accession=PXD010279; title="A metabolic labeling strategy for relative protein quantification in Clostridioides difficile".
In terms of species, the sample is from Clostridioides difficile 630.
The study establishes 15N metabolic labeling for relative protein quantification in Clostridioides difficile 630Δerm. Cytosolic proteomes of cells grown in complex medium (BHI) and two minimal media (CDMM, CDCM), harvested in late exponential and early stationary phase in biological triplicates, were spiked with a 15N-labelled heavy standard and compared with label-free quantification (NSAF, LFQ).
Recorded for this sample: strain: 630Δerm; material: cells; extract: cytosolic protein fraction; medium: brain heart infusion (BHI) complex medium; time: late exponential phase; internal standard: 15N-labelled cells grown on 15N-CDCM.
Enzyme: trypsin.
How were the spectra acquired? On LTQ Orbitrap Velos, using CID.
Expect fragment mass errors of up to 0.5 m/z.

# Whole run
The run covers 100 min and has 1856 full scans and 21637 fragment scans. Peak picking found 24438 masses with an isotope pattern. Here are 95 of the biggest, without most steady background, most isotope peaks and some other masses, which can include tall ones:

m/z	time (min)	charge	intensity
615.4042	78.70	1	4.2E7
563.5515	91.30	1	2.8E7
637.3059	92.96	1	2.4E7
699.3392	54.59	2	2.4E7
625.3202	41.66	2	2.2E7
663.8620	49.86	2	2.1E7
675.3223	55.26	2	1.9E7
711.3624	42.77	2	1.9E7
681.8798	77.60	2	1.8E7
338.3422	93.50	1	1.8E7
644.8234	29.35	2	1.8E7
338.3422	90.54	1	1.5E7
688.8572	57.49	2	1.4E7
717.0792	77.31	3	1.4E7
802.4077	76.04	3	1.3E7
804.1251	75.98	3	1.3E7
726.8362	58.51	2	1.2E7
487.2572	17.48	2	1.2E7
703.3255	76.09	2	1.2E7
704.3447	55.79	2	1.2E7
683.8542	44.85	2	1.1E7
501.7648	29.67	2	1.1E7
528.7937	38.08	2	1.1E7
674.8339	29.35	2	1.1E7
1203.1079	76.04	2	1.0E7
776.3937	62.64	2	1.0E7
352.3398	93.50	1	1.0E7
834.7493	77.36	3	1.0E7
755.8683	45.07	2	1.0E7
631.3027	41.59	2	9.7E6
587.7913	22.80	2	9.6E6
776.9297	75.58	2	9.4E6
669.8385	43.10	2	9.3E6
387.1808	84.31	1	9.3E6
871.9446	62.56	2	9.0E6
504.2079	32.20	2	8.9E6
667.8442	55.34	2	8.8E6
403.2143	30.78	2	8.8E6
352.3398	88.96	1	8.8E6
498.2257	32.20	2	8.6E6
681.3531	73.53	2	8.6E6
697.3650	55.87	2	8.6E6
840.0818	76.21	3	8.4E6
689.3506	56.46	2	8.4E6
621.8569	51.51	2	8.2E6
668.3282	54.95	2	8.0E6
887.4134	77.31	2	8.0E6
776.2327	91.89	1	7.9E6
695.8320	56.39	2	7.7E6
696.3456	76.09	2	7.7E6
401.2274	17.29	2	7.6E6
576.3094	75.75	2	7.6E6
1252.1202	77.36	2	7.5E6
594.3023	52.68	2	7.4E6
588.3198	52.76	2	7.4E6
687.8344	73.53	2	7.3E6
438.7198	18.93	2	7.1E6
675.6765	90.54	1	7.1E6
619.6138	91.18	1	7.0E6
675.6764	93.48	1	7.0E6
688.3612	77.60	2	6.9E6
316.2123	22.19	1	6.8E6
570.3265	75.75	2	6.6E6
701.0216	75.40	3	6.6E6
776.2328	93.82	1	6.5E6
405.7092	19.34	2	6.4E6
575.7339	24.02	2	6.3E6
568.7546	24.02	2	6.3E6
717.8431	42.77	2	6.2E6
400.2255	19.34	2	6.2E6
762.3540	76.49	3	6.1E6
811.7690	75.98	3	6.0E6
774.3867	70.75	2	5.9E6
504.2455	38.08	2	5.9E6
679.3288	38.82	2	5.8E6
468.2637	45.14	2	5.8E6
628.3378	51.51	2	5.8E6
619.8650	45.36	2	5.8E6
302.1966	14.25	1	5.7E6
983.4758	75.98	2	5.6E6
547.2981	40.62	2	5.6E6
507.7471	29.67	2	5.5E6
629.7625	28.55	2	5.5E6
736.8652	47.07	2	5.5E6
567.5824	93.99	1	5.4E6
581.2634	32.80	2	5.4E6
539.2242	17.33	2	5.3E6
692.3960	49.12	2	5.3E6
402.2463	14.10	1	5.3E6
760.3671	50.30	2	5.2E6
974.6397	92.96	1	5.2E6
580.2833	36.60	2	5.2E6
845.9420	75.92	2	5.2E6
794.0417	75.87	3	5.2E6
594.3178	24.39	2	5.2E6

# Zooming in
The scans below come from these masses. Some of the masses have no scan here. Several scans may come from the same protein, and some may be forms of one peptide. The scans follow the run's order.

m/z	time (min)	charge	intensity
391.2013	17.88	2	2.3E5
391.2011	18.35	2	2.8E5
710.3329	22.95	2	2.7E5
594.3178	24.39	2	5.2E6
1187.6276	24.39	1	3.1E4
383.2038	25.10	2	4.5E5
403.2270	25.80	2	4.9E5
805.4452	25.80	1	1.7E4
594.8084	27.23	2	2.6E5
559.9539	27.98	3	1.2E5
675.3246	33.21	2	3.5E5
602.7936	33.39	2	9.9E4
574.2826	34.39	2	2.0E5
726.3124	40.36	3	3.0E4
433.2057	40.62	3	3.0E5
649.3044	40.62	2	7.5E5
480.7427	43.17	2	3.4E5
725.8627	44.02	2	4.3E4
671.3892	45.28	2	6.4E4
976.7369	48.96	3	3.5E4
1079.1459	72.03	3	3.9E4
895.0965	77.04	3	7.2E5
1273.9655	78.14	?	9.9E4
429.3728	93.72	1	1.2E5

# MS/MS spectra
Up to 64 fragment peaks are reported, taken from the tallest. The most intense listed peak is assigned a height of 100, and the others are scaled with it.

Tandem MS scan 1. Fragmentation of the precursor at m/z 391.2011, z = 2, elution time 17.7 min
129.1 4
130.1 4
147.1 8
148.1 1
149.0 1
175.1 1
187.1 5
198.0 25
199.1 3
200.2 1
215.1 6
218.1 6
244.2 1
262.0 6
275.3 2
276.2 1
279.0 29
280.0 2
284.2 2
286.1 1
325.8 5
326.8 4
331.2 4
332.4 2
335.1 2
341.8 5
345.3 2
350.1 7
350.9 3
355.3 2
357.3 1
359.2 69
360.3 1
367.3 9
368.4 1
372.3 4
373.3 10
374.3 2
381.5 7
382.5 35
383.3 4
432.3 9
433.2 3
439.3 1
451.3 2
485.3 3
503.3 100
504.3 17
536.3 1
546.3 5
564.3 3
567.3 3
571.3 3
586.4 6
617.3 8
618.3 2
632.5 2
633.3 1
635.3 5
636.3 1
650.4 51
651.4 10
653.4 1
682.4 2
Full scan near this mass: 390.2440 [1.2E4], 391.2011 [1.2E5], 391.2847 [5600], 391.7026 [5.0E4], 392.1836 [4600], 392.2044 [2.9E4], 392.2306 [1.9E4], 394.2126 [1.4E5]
Ranking: {"MM[+15.9949]ATIAK": "almost certain"}
Protein: Pyruvate kinase (pyk, Q180P2)
Fragment annotation:
129.1 → y1-H2O
147.1 → y1
218.1 → y2
279.0 → b2
331.2 → y3
350.1 → b3
382.5 → precursor-H2O++
432.3 → y4
485.3 → y5-H2O
503.3 → y5
504.3 → y5 isotope
546.3 → b5-H2O
564.3 → b5
617.3 → b6-H2O
618.3 → b6-H2O isotope
635.3 → b6
636.3 → b6 isotope
650.4 → y6
651.4 → y6 isotope

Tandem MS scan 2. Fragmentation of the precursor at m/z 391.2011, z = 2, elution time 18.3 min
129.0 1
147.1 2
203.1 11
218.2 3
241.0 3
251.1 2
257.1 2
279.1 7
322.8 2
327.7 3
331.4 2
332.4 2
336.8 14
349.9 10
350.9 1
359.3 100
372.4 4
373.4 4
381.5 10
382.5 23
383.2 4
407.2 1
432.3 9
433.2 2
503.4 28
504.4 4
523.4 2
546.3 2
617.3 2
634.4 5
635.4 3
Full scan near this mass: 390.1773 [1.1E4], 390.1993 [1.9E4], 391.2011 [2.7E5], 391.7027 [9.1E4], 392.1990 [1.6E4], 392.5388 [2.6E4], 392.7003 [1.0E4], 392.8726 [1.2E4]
The same precursor as scan 1. A modification may sit on another residue here, which would move the fragments between the two sites. The peaks in common include scan 1's b2, y2, y4 and y5.
Ranking: {"M[+15.9949]MATIAK": "highly likely"}
Protein: Pyruvate kinase (pyk, Q180P2)
Fragment annotation:
218.2 → y2
251.1 → a2
279.1 → b2
382.5 → precursor-H2O++
432.3 → y4
503.4 → y5
504.4 → y5 isotope
546.3 → b5-H2O
634.4 → y6

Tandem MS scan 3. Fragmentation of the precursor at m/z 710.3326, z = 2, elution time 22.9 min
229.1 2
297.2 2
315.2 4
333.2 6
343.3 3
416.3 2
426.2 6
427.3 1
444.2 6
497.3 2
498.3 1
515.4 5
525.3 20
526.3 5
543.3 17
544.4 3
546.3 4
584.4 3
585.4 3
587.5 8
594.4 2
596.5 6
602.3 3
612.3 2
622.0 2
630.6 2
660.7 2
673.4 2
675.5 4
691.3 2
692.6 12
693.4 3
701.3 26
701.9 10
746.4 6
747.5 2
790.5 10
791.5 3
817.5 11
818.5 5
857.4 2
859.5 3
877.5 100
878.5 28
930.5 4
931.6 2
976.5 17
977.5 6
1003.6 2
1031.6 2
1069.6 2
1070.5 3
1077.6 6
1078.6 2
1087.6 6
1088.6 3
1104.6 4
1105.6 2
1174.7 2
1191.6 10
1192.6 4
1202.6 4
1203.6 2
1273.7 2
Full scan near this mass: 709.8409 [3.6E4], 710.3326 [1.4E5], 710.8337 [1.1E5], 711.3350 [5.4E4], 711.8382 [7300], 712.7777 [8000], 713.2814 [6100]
Ranking: {"VENTVSDENVDAK": "almost certain"}
Protein: Trigger factor (tig, Q180E9)
Fragment annotation:
333.2 → y3
343.3 → b3
416.3 → a4
426.2 → b4-H2O
444.2 → b4
515.4 → a5
525.3 → b5-H2O
543.3 → b5
544.4 → b5 isotope
546.3 → y5
587.5 → y11-H2O++
596.5 → y11++
612.3 → b6-H2O
675.5 → y6
701.3 → precursor-H2O++
790.5 → y7
791.5 → y7 isotope
857.4 → b8-NH3
859.5 → y8-H2O
877.5 → y8
878.5 → y8 isotope
976.5 → y9
977.5 → y9 isotope
1069.6 → b10-H2O
1070.5 → b10-NH3
1077.6 → y10
1078.6 → y10 isotope
1087.6 → b10
1088.6 → b10 isotope
1191.6 → y11
1192.6 → y11 isotope
1202.6 → b11
1203.6 → b11 isotope
1273.7 → b12

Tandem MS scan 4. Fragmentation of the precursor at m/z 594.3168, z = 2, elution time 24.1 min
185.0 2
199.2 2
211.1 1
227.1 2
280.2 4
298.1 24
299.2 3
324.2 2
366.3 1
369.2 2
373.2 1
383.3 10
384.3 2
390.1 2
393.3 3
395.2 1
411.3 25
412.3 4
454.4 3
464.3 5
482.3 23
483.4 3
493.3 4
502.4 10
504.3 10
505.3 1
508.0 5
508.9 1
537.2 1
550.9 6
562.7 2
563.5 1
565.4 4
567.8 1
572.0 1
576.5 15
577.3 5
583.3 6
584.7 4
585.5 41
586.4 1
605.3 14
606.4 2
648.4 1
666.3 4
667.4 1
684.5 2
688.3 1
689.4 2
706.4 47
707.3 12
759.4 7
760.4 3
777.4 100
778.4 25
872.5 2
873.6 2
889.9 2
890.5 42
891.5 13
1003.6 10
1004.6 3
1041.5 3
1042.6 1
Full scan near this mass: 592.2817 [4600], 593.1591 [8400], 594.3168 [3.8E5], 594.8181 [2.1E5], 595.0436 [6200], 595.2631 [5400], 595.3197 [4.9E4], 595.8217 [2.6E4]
Ranking: {"SPIIATTNNEK": "almost certain"}
Protein: Pyruvate kinase (pyk, Q180P2)
Fragment annotation:
280.2 → b3-H2O
298.1 → b3
383.3 → a4
390.1 → y3
393.3 → b4-H2O
411.3 → b4
412.3 → b4 isotope
464.3 → b5-H2O
482.3 → b5
483.4 → b5 isotope
502.4 → y9++
504.3 → y4
505.3 → y4 isotope
550.9 → y10++
565.4 → b6-H2O
583.3 → b6
585.5 → precursor-H2O++
605.3 → y5
606.4 → y5 isotope
666.3 → b7-H2O
667.4 → b7-H2O isotope
706.4 → y6
707.3 → y6 isotope
759.4 → y7-H2O
777.4 → y7
778.4 → y7 isotope
872.5 → y8-H2O
890.5 → y8
891.5 → y8 isotope
1003.6 → y9
1004.6 → y9 isotope
1041.5 → b10
1042.6 → b10 isotope

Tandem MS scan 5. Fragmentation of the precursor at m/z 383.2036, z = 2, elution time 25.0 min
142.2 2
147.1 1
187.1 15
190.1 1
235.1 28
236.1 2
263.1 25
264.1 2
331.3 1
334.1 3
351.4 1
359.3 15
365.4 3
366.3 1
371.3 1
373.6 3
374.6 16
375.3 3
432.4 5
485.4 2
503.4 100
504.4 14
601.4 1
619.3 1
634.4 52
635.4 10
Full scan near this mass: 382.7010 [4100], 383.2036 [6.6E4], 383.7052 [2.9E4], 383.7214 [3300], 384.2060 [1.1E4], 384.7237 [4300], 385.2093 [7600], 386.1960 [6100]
Relative to scan 1, this peptide measures about 16.00 Da lighter. Recurring here: scan 1's y3, y4 and y5. Moved by the same mass: scan 1's b2 to 263.1, b3 to 334.1, b6 to 619.3, y6 to 634.4.
Ranking: {"MMATIAK": "almost certain"}
Protein: Pyruvate kinase (pyk, Q180P2)
Fragment annotation:
235.1 → a2
263.1 → b2
331.3 → y3
334.1 → b3
374.6 → precursor-H2O++
432.4 → y4
503.4 → y5
504.4 → y5 isotope
619.3 → b6
634.4 → y6
635.4 → y6 isotope

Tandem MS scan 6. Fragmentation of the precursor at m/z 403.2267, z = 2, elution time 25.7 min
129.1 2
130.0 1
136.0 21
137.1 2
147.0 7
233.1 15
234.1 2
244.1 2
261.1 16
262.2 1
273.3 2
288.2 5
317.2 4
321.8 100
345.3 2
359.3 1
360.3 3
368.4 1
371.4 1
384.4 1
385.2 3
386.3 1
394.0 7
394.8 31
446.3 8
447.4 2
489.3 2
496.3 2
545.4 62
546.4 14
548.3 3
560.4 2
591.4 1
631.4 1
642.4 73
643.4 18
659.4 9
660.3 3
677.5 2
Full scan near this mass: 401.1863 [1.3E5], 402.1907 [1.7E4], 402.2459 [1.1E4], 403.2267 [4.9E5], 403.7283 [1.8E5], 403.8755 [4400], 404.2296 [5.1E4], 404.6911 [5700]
Ranking: {"YPVEAVK": "almost certain"}
Protein: Pyruvate kinase (pyk, Q180P2)
Fragment annotation:
147.0 → y1
233.1 → a2
261.1 → b2
273.3 → y5++
317.2 → y3
321.8 → y6++
360.3 → b3
446.3 → y4
447.4 → y4 isotope
489.3 → b4
545.4 → y5
546.4 → y5 isotope
642.4 → y6
643.4 → y6 isotope
659.4 → b6
660.3 → b6 isotope

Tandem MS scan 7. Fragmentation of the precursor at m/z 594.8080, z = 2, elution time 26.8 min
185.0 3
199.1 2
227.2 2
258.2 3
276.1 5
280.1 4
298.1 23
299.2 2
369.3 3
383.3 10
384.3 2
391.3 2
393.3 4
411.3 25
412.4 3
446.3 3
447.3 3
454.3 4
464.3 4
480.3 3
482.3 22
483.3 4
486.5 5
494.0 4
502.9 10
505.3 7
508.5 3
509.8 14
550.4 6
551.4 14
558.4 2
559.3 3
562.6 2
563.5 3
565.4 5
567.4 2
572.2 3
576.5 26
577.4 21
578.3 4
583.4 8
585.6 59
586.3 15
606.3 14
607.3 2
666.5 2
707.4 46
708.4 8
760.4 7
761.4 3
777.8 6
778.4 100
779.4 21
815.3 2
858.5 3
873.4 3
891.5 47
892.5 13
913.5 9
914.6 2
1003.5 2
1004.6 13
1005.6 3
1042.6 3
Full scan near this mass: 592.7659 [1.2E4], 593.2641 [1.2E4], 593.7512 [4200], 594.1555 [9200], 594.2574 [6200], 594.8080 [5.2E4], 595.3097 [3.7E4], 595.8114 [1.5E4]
Relative to scan 4, the neutral mass is about 0.98 Da heavier. Shared peaks include scan 4's b3, b4, b5, b6 and y10++.
Ranking: {"SPIIATTNN[+0.9840]EK": "highly likely", "SPIIATTN[+0.9840]NEK": "less likely"}
The fragments leave the site open.
Protein: Pyruvate kinase (pyk, Q180P2)
Fragment annotation (first sequence):
258.2 → y2-H2O
276.1 → y2
280.1 → b3-H2O
298.1 → b3
383.3 → a4
391.3 → y3
393.3 → b4-H2O
411.3 → b4
412.4 → b4 isotope
446.3 → y8++
454.3 → a5
464.3 → b5-H2O
482.3 → b5
483.3 → b5 isotope
502.9 → y9++
505.3 → y4
551.4 → y10++
565.4 → b6-H2O
583.4 → b6
585.6 → precursor-H2O++
606.3 → y5
607.3 → y5 isotope
666.5 → b7-H2O
707.4 → y6
708.4 → y6 isotope
760.4 → y7-H2O
778.4 → y7
779.4 → y7 isotope
873.4 → y8-H2O
891.5 → y8
892.5 → y8 isotope
913.5 → b9
914.6 → b9 isotope
1004.6 → y9
1005.6 → y9 isotope
1042.6 → b10

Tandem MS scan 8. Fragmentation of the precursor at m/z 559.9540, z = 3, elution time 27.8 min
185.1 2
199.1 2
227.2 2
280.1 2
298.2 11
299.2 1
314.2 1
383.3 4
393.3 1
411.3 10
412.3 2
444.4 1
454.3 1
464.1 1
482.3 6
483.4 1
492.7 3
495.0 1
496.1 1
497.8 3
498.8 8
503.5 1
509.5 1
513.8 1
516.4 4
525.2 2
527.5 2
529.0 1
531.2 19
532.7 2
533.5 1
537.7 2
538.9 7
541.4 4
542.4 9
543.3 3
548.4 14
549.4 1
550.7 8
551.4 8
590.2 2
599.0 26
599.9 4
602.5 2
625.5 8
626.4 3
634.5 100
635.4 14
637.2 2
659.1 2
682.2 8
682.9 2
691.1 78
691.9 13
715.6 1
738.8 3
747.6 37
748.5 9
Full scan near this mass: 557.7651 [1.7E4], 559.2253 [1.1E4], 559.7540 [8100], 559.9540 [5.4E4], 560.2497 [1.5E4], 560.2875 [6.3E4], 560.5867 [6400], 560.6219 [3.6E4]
Compared with scan 4, the neutral mass is about 490.22 Da heavier. Recurring here: that scan's b3, b4 and b5. Moved by the same mass, divided by the ion's charge: scan 4's y9++ to 747.6 (y13++ here).
Ranking: {"SPIIATTNNEKTM[+15.9949]NK": "almost certain"}
Protein: Pyruvate kinase (pyk, Q180P2)
Fragment annotation:
280.1 → b3-H2O
298.2 → b3
411.3 → b4
412.3 → b4 isotope
482.3 → b5
483.4 → b5 isotope
497.8 → y8++
531.2 → y14+++
548.4 → y9++
599.0 → y10++
625.5 → y11-H2O++
634.5 → y11++
691.1 → y12++
747.6 → y13++

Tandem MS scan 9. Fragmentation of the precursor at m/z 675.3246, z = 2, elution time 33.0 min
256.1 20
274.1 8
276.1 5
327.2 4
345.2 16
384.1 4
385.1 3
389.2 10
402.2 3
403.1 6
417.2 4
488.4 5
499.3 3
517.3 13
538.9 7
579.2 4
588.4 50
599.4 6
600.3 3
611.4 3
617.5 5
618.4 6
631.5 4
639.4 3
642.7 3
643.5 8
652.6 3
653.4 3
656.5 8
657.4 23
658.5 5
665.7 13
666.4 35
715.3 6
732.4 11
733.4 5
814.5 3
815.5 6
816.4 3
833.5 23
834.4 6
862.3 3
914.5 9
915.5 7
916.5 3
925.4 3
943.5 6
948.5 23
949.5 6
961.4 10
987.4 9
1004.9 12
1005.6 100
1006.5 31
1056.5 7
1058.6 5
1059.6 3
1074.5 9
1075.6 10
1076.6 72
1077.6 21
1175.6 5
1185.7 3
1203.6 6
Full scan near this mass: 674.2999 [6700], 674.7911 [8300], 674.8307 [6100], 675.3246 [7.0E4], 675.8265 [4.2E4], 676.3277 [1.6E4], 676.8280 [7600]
Ranking: {"SSVAGN[+0.9840]TDEVIEK": "almost certain"}
Protein: Pyruvate kinase (pyk, Q180P2)
Fragment annotation:
256.1 → b3-H2O
274.1 → b3
276.1 → y2
327.2 → b4-H2O
345.2 → b4
384.1 → b5-H2O
389.2 → y3
402.2 → b5
417.2 → y7++
488.4 → y4
499.3 → b6-H2O
517.3 → b6
538.9 → y10++
588.4 → y11++
599.4 → y5-H2O
617.5 → y5
618.4 → b7
666.4 → precursor-H2O++
732.4 → y6
733.4 → b8
815.5 → y7-H2O
833.5 → y7
862.3 → b9
943.5 → b10-H2O
948.5 → y8
949.5 → y8 isotope
961.4 → b10
987.4 → y9-H2O
1005.6 → y9
1006.5 → y9 isotope
1056.5 → b11-H2O
1058.6 → y10-H2O
1074.5 → b11
1076.6 → y10
1077.6 → y10 isotope
1185.7 → b12-H2O
1203.6 → b12

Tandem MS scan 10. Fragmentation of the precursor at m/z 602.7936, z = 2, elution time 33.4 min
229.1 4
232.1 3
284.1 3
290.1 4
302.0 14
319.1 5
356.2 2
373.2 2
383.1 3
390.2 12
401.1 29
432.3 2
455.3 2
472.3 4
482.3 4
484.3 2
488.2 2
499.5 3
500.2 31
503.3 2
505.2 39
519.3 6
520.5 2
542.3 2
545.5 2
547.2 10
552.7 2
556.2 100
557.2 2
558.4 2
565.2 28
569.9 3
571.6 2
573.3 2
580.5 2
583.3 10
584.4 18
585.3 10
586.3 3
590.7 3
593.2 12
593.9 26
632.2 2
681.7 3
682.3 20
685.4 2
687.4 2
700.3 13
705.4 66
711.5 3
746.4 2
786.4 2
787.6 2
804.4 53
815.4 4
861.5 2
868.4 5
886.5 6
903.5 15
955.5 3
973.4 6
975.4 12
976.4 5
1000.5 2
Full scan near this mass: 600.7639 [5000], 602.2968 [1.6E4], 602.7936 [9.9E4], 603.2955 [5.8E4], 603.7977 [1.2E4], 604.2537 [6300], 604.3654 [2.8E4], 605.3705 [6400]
Ranking: {"DGEVVTVDASRG": "almost certain"}
Protein: Pyruvate kinase (pyk, Q180P2)
Fragment annotation:
232.1 → y2
284.1 → b3-H2O
302.0 → b3
319.1 → y3
383.1 → b4-H2O
390.2 → y4
401.1 → b4
472.3 → a5
482.3 → b5-H2O
488.2 → y5-NH3
500.2 → b5
505.2 → y5
556.2 → b11-H2O++
565.2 → b11++
573.3 → a6
583.3 → b6-H2O
593.9 → precursor-H2O++
682.3 → b7-H2O
700.3 → b7
705.4 → y7
786.4 → y8-H2O
804.4 → y8
815.4 → b8
868.4 → b9-H2O
903.5 → y9
955.5 → b10-H2O
973.4 → b10

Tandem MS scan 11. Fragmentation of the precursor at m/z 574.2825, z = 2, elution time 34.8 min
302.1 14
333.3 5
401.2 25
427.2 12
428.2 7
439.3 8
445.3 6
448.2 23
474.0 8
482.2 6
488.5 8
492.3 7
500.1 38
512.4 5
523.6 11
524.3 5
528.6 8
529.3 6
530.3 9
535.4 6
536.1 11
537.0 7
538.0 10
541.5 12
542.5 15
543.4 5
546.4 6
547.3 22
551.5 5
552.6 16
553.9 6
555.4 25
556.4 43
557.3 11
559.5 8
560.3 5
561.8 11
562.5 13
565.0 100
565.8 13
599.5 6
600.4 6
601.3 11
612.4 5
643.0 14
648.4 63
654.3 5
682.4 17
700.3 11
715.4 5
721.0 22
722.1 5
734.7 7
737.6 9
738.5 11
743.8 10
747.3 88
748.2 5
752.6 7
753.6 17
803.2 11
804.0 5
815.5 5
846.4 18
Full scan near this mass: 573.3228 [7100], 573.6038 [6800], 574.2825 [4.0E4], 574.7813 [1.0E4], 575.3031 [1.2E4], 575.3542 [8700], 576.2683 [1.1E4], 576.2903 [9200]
Relative to scan 10, this peptide measures about 57.02 Da lighter. The peaks in common include scan 10's b3, b4, b5 and b7. Moved by the same mass: that scan's y4 to 333.3 (y3 here), y5 to 448.2 (y4 here), y7 to 648.4 (y6 here), y8 to 747.3 (y7 here), y9 to 846.4 (y8 here).
Ranking: {"DGEVVTVDASR": "almost certain"}
Protein: Pyruvate kinase (pyk, Q180P2)
Fragment annotation:
302.1 → b3
333.3 → y3
401.2 → b4
448.2 → y4
482.2 → b5-H2O
500.1 → b5
529.3 → y5-H2O
547.3 → y5
565.0 → precursor-H2O++
601.3 → b6
648.4 → y6
700.3 → b7
747.3 → y7
748.2 → y7 isotope
846.4 → y8

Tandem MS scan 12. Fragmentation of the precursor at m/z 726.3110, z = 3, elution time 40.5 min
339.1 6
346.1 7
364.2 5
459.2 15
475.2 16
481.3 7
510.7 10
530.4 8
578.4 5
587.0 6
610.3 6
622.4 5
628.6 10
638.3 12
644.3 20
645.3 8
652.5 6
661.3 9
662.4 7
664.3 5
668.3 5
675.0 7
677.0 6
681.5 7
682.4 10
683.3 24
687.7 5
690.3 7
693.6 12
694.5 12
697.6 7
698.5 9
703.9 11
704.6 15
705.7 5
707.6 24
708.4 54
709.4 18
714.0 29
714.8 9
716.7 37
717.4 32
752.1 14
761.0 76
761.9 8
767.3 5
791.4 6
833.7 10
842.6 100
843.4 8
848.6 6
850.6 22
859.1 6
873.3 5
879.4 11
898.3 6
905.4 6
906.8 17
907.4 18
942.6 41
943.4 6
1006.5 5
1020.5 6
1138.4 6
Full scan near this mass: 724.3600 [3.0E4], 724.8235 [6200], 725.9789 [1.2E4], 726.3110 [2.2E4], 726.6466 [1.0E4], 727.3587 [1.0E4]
Ranking: {"EYAEYGDRGDN[+0.9840]GGFNAPNTK with an M+1 precursor": "about even", "EYAEYGDRGDDGGFNAPNTK with an M+1 precursor": "less likely"}
Protein: Uncharacterized protein (CD630_05890, Q189D4), if the peptide is right
Fragment annotation (first sequence):
346.1 → b3-H2O
364.2 → b3
459.2 → y4
475.2 → b4-H2O
510.7 → y10++
530.4 → y5
638.3 → b5-H2O
644.3 → y6
645.3 → y6 isotope
675.0 → y13++
683.3 → y19+++
693.6 → b13++
752.1 → y15-H2O++
761.0 → y15++
791.4 → y7
842.6 → y16++
848.6 → y8
850.6 → b16-H2O++
905.4 → y9
906.8 → y17++
942.6 → y18++
1020.5 → y10
1138.4 → b10-H2O

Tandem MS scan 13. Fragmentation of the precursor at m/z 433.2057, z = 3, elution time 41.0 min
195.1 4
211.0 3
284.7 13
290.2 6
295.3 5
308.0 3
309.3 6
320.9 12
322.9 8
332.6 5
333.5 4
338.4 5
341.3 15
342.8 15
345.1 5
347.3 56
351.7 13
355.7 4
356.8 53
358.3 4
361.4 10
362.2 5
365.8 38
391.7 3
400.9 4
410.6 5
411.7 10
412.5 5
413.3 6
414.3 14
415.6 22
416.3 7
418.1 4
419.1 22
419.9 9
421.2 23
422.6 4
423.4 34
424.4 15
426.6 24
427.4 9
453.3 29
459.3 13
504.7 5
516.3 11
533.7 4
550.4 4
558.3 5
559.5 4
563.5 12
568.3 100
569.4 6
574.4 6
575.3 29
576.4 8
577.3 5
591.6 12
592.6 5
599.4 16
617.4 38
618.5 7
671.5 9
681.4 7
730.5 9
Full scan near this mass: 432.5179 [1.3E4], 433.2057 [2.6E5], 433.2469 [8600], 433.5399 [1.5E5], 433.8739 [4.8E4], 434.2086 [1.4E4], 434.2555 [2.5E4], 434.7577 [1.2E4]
Ranking: {"RTEETLDYDR": "almost certain"}
Protein: Pyruvate kinase (pyk, Q180P2)
Fragment annotation:
284.7 → y4++
290.2 → y2
309.3 → b5++
341.3 → y5++
356.8 → b6-H2O++
365.8 → b6++
414.3 → b7-H2O++
423.4 → b7++
453.3 → y3
516.3 → b4
568.3 → y4
569.4 → y4 isotope
599.4 → b5-H2O
617.4 → b5
618.5 → b5 isotope
681.4 → y5
730.5 → b6

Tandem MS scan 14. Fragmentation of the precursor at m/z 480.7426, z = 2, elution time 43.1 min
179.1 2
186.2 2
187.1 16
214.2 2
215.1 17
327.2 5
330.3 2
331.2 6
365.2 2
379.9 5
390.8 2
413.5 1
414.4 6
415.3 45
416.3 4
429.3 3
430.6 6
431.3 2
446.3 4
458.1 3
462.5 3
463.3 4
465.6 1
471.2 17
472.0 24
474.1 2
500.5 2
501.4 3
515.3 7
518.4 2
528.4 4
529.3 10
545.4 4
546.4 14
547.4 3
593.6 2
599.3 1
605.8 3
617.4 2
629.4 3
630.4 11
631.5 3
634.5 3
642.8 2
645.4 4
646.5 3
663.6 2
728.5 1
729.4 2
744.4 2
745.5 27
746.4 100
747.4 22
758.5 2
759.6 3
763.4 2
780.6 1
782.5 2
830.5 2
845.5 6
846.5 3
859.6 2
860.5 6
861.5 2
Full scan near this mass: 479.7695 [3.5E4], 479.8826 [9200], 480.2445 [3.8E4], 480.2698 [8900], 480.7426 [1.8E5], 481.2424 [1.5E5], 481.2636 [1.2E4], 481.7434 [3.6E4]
Ranking: none found

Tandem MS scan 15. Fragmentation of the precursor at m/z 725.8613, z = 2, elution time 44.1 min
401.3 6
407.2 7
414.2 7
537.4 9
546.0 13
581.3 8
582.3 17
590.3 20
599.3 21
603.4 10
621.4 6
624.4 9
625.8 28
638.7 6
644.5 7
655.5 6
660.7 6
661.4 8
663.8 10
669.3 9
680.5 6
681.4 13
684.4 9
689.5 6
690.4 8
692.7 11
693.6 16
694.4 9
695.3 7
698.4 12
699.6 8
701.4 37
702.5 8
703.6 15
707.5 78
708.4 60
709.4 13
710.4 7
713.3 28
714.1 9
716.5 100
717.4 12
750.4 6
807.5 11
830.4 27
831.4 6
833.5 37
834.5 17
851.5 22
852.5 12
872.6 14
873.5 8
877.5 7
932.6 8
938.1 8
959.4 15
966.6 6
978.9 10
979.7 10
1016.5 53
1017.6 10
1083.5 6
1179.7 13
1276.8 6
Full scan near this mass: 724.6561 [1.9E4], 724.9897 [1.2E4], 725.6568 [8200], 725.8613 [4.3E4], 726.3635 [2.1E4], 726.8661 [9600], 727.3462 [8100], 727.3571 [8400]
Ranking: {"LSAYGEEGNEIIR": "almost certain"}
Protein: Uncharacterized protein (CD630_05890, Q189D4)
Fragment annotation:
401.3 → y3
407.2 → a4
590.3 → y10++
603.4 → b6-H2O
621.4 → b6
625.8 → y11++
644.5 → y5
669.3 → y12++
684.4 → y6-NH3
701.4 → y6
702.5 → y6 isotope
716.5 → precursor-H2O++
750.4 → b7
807.5 → b8
830.4 → y7
831.4 → y7 isotope
959.4 → y8
1016.5 → y9
1017.6 → y9 isotope
1179.7 → y10
1276.8 → b12

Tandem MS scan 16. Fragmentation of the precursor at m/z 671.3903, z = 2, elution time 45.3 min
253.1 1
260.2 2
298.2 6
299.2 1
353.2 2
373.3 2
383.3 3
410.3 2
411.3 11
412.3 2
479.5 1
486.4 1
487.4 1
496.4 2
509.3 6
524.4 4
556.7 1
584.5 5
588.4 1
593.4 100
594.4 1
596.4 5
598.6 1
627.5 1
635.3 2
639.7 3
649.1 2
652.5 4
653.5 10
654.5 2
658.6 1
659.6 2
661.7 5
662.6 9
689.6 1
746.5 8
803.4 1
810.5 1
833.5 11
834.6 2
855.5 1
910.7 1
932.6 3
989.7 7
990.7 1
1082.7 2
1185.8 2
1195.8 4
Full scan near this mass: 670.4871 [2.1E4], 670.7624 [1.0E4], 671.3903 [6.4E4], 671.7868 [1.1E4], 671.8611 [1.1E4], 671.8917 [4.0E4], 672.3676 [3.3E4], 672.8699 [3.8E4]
Ranking: {"GVPVGVSGTTNLIK": "almost certain"}
Protein: Pyruvate kinase (pyk, Q180P2)
Fragment annotation:
487.4 → y4
509.3 → b6
584.5 → y12-H2O++
593.4 → y12++
596.4 → b7
653.5 → b8
654.5 → b8 isotope
662.6 → precursor-H2O++
746.5 → y7
833.5 → y8
834.6 → y8 isotope
855.5 → b10
932.6 → y9
989.7 → y10
990.7 → y10 isotope
1082.7 → b12
1195.8 → b13

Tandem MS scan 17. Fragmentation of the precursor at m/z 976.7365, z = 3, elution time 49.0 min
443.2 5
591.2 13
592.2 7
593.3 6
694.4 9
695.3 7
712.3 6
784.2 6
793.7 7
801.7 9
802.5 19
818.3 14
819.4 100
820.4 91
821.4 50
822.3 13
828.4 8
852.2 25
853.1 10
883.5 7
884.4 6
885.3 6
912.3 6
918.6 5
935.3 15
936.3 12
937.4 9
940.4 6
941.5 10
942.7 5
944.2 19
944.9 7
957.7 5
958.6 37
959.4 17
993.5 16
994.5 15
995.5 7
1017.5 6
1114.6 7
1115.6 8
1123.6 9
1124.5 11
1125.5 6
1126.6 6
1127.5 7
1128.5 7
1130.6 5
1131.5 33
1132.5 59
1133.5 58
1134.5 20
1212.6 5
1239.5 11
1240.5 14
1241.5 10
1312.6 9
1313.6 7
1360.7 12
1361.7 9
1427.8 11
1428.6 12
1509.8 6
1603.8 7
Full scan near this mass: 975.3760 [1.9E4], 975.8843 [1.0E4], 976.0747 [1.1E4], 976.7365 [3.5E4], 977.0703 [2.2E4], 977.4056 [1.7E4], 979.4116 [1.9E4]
Ranking: none found

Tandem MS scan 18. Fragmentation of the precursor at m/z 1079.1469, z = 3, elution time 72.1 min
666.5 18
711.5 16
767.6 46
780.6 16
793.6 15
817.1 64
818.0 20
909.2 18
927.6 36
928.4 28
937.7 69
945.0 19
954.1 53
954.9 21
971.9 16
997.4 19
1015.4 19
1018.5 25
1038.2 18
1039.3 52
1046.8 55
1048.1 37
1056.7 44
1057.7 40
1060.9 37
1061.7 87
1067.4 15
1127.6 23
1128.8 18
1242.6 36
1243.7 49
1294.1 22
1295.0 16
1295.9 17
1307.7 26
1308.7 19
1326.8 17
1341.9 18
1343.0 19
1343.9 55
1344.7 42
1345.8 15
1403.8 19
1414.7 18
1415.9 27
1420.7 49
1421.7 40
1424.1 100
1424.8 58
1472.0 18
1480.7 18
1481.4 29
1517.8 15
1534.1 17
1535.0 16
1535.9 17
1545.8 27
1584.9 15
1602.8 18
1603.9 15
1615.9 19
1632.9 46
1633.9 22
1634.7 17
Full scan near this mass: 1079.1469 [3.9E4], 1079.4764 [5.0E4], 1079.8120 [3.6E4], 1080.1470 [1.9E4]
Ranking: {"NGDAC[+71.0371]VDFNEGDILVSTATDAEM[+15.9949]NNYIEK": "more likely than not", "N[+0.9840]GNAC[+71.0371]VDFNEGDILVSTATDAEM[+15.9949]NNYIEK": "less likely", "NGNAC[+71.0371]VDFNEGDILVSTATDAEM[+15.9949]NNYIEK with an M+1 precursor": "less likely"}
Fragment annotation (first sequence):
666.5 → y5
780.6 → y6
927.6 → y7
1056.7 → y8
1127.6 → y9
1128.8 → y9 isotope
1242.6 → y10
1326.8 → y11-NH3
1343.0 → b25++
1343.9 → y11
1344.7 → y11 isotope
1414.7 → y12
1424.1 → b26++
1472.0 → b27-H2O++
1480.7 → b27++
1602.8 → y14
1603.9 → y14 isotope
1615.9 → b15-H2O

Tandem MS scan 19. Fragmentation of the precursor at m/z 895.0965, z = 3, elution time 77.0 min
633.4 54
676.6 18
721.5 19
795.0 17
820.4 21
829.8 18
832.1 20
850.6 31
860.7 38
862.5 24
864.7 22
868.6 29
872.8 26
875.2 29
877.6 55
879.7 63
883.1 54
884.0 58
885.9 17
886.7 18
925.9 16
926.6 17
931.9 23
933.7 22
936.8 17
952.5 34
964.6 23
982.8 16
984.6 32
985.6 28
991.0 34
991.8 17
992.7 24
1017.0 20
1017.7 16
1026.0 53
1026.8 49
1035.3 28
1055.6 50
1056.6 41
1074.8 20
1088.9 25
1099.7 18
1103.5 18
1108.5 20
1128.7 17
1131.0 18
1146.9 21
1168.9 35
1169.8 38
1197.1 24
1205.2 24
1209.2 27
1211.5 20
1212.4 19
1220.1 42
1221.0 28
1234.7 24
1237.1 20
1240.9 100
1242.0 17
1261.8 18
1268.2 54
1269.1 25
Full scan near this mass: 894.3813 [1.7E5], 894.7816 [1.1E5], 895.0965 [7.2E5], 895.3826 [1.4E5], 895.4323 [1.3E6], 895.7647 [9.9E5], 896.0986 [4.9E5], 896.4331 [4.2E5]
Ranking: {"AEVTDVANAIYDGTDAIMLSGETAAGK": "about even"}
Protein: Pyruvate kinase (pyk, Q180P2), if the peptide is right
Fragment annotation:
633.4 → y7
850.6 → y17++
860.7 → b17++
925.9 → b18++
964.6 → y10
984.6 → b10
1026.0 → b20++
1035.3 → y21++
1169.8 → b23++
1205.2 → b24++
1240.9 → b25++

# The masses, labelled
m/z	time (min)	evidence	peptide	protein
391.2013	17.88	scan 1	MM[+15.9949]ATIAK	pyk
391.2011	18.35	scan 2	M[+15.9949]MATIAK	pyk
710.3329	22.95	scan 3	VENTVSDENVDAK	tig
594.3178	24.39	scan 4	SPIIATTNNEK	pyk
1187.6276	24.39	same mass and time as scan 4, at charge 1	SPIIATTNNEK	pyk
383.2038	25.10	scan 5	MMATIAK	pyk
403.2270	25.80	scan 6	YPVEAVK	pyk
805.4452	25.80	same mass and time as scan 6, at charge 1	YPVEAVK	pyk
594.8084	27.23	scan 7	SPIIATTNN[+0.9840]EK (site uncertain)	pyk
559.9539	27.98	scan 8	SPIIATTNNEKTM[+15.9949]NK	pyk
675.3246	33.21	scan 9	SSVAGN[+0.9840]TDEVIEK	pyk
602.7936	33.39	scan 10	DGEVVTVDASRG	pyk
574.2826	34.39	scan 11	DGEVVTVDASR	pyk
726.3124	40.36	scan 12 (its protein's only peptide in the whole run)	EYAEYGDRGDN[+0.9840]GGFNAPNTK with an M+1 precursor (uncertain)	Uncharacterized protein (Q189D4), if the peptide is right (rests on one peptide)
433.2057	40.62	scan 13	RTEETLDYDR	pyk
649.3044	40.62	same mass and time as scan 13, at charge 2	RTEETLDYDR	pyk
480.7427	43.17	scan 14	no label	-
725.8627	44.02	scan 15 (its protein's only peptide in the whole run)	LSAYGEEGNEIIR	Uncharacterized protein (Q189D4) (rests on one peptide)
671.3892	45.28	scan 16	GVPVGVSGTTNLIK	pyk
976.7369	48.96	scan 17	no label	-
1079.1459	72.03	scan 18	NGDAC[+71.0371]VDFNEGDILVSTATDAEM[+15.9949]NNYIEK (uncertain)	-
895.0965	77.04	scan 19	AEVTDVANAIYDGTDAIMLSGETAAGK (uncertain)	pyk, if the peptide is right
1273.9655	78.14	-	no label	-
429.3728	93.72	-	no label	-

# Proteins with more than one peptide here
- Scans 1, 2, 4, 5, 6, 7, 8, 9, 10, 11, 13 and 16: 9 peptides of Pyruvate kinase (pyk, Q180P2). These scans cover residues 322-345, 397-411, 423-435, 457-470 and 565-576 of its 586 residues. Scan 19 may belong here too.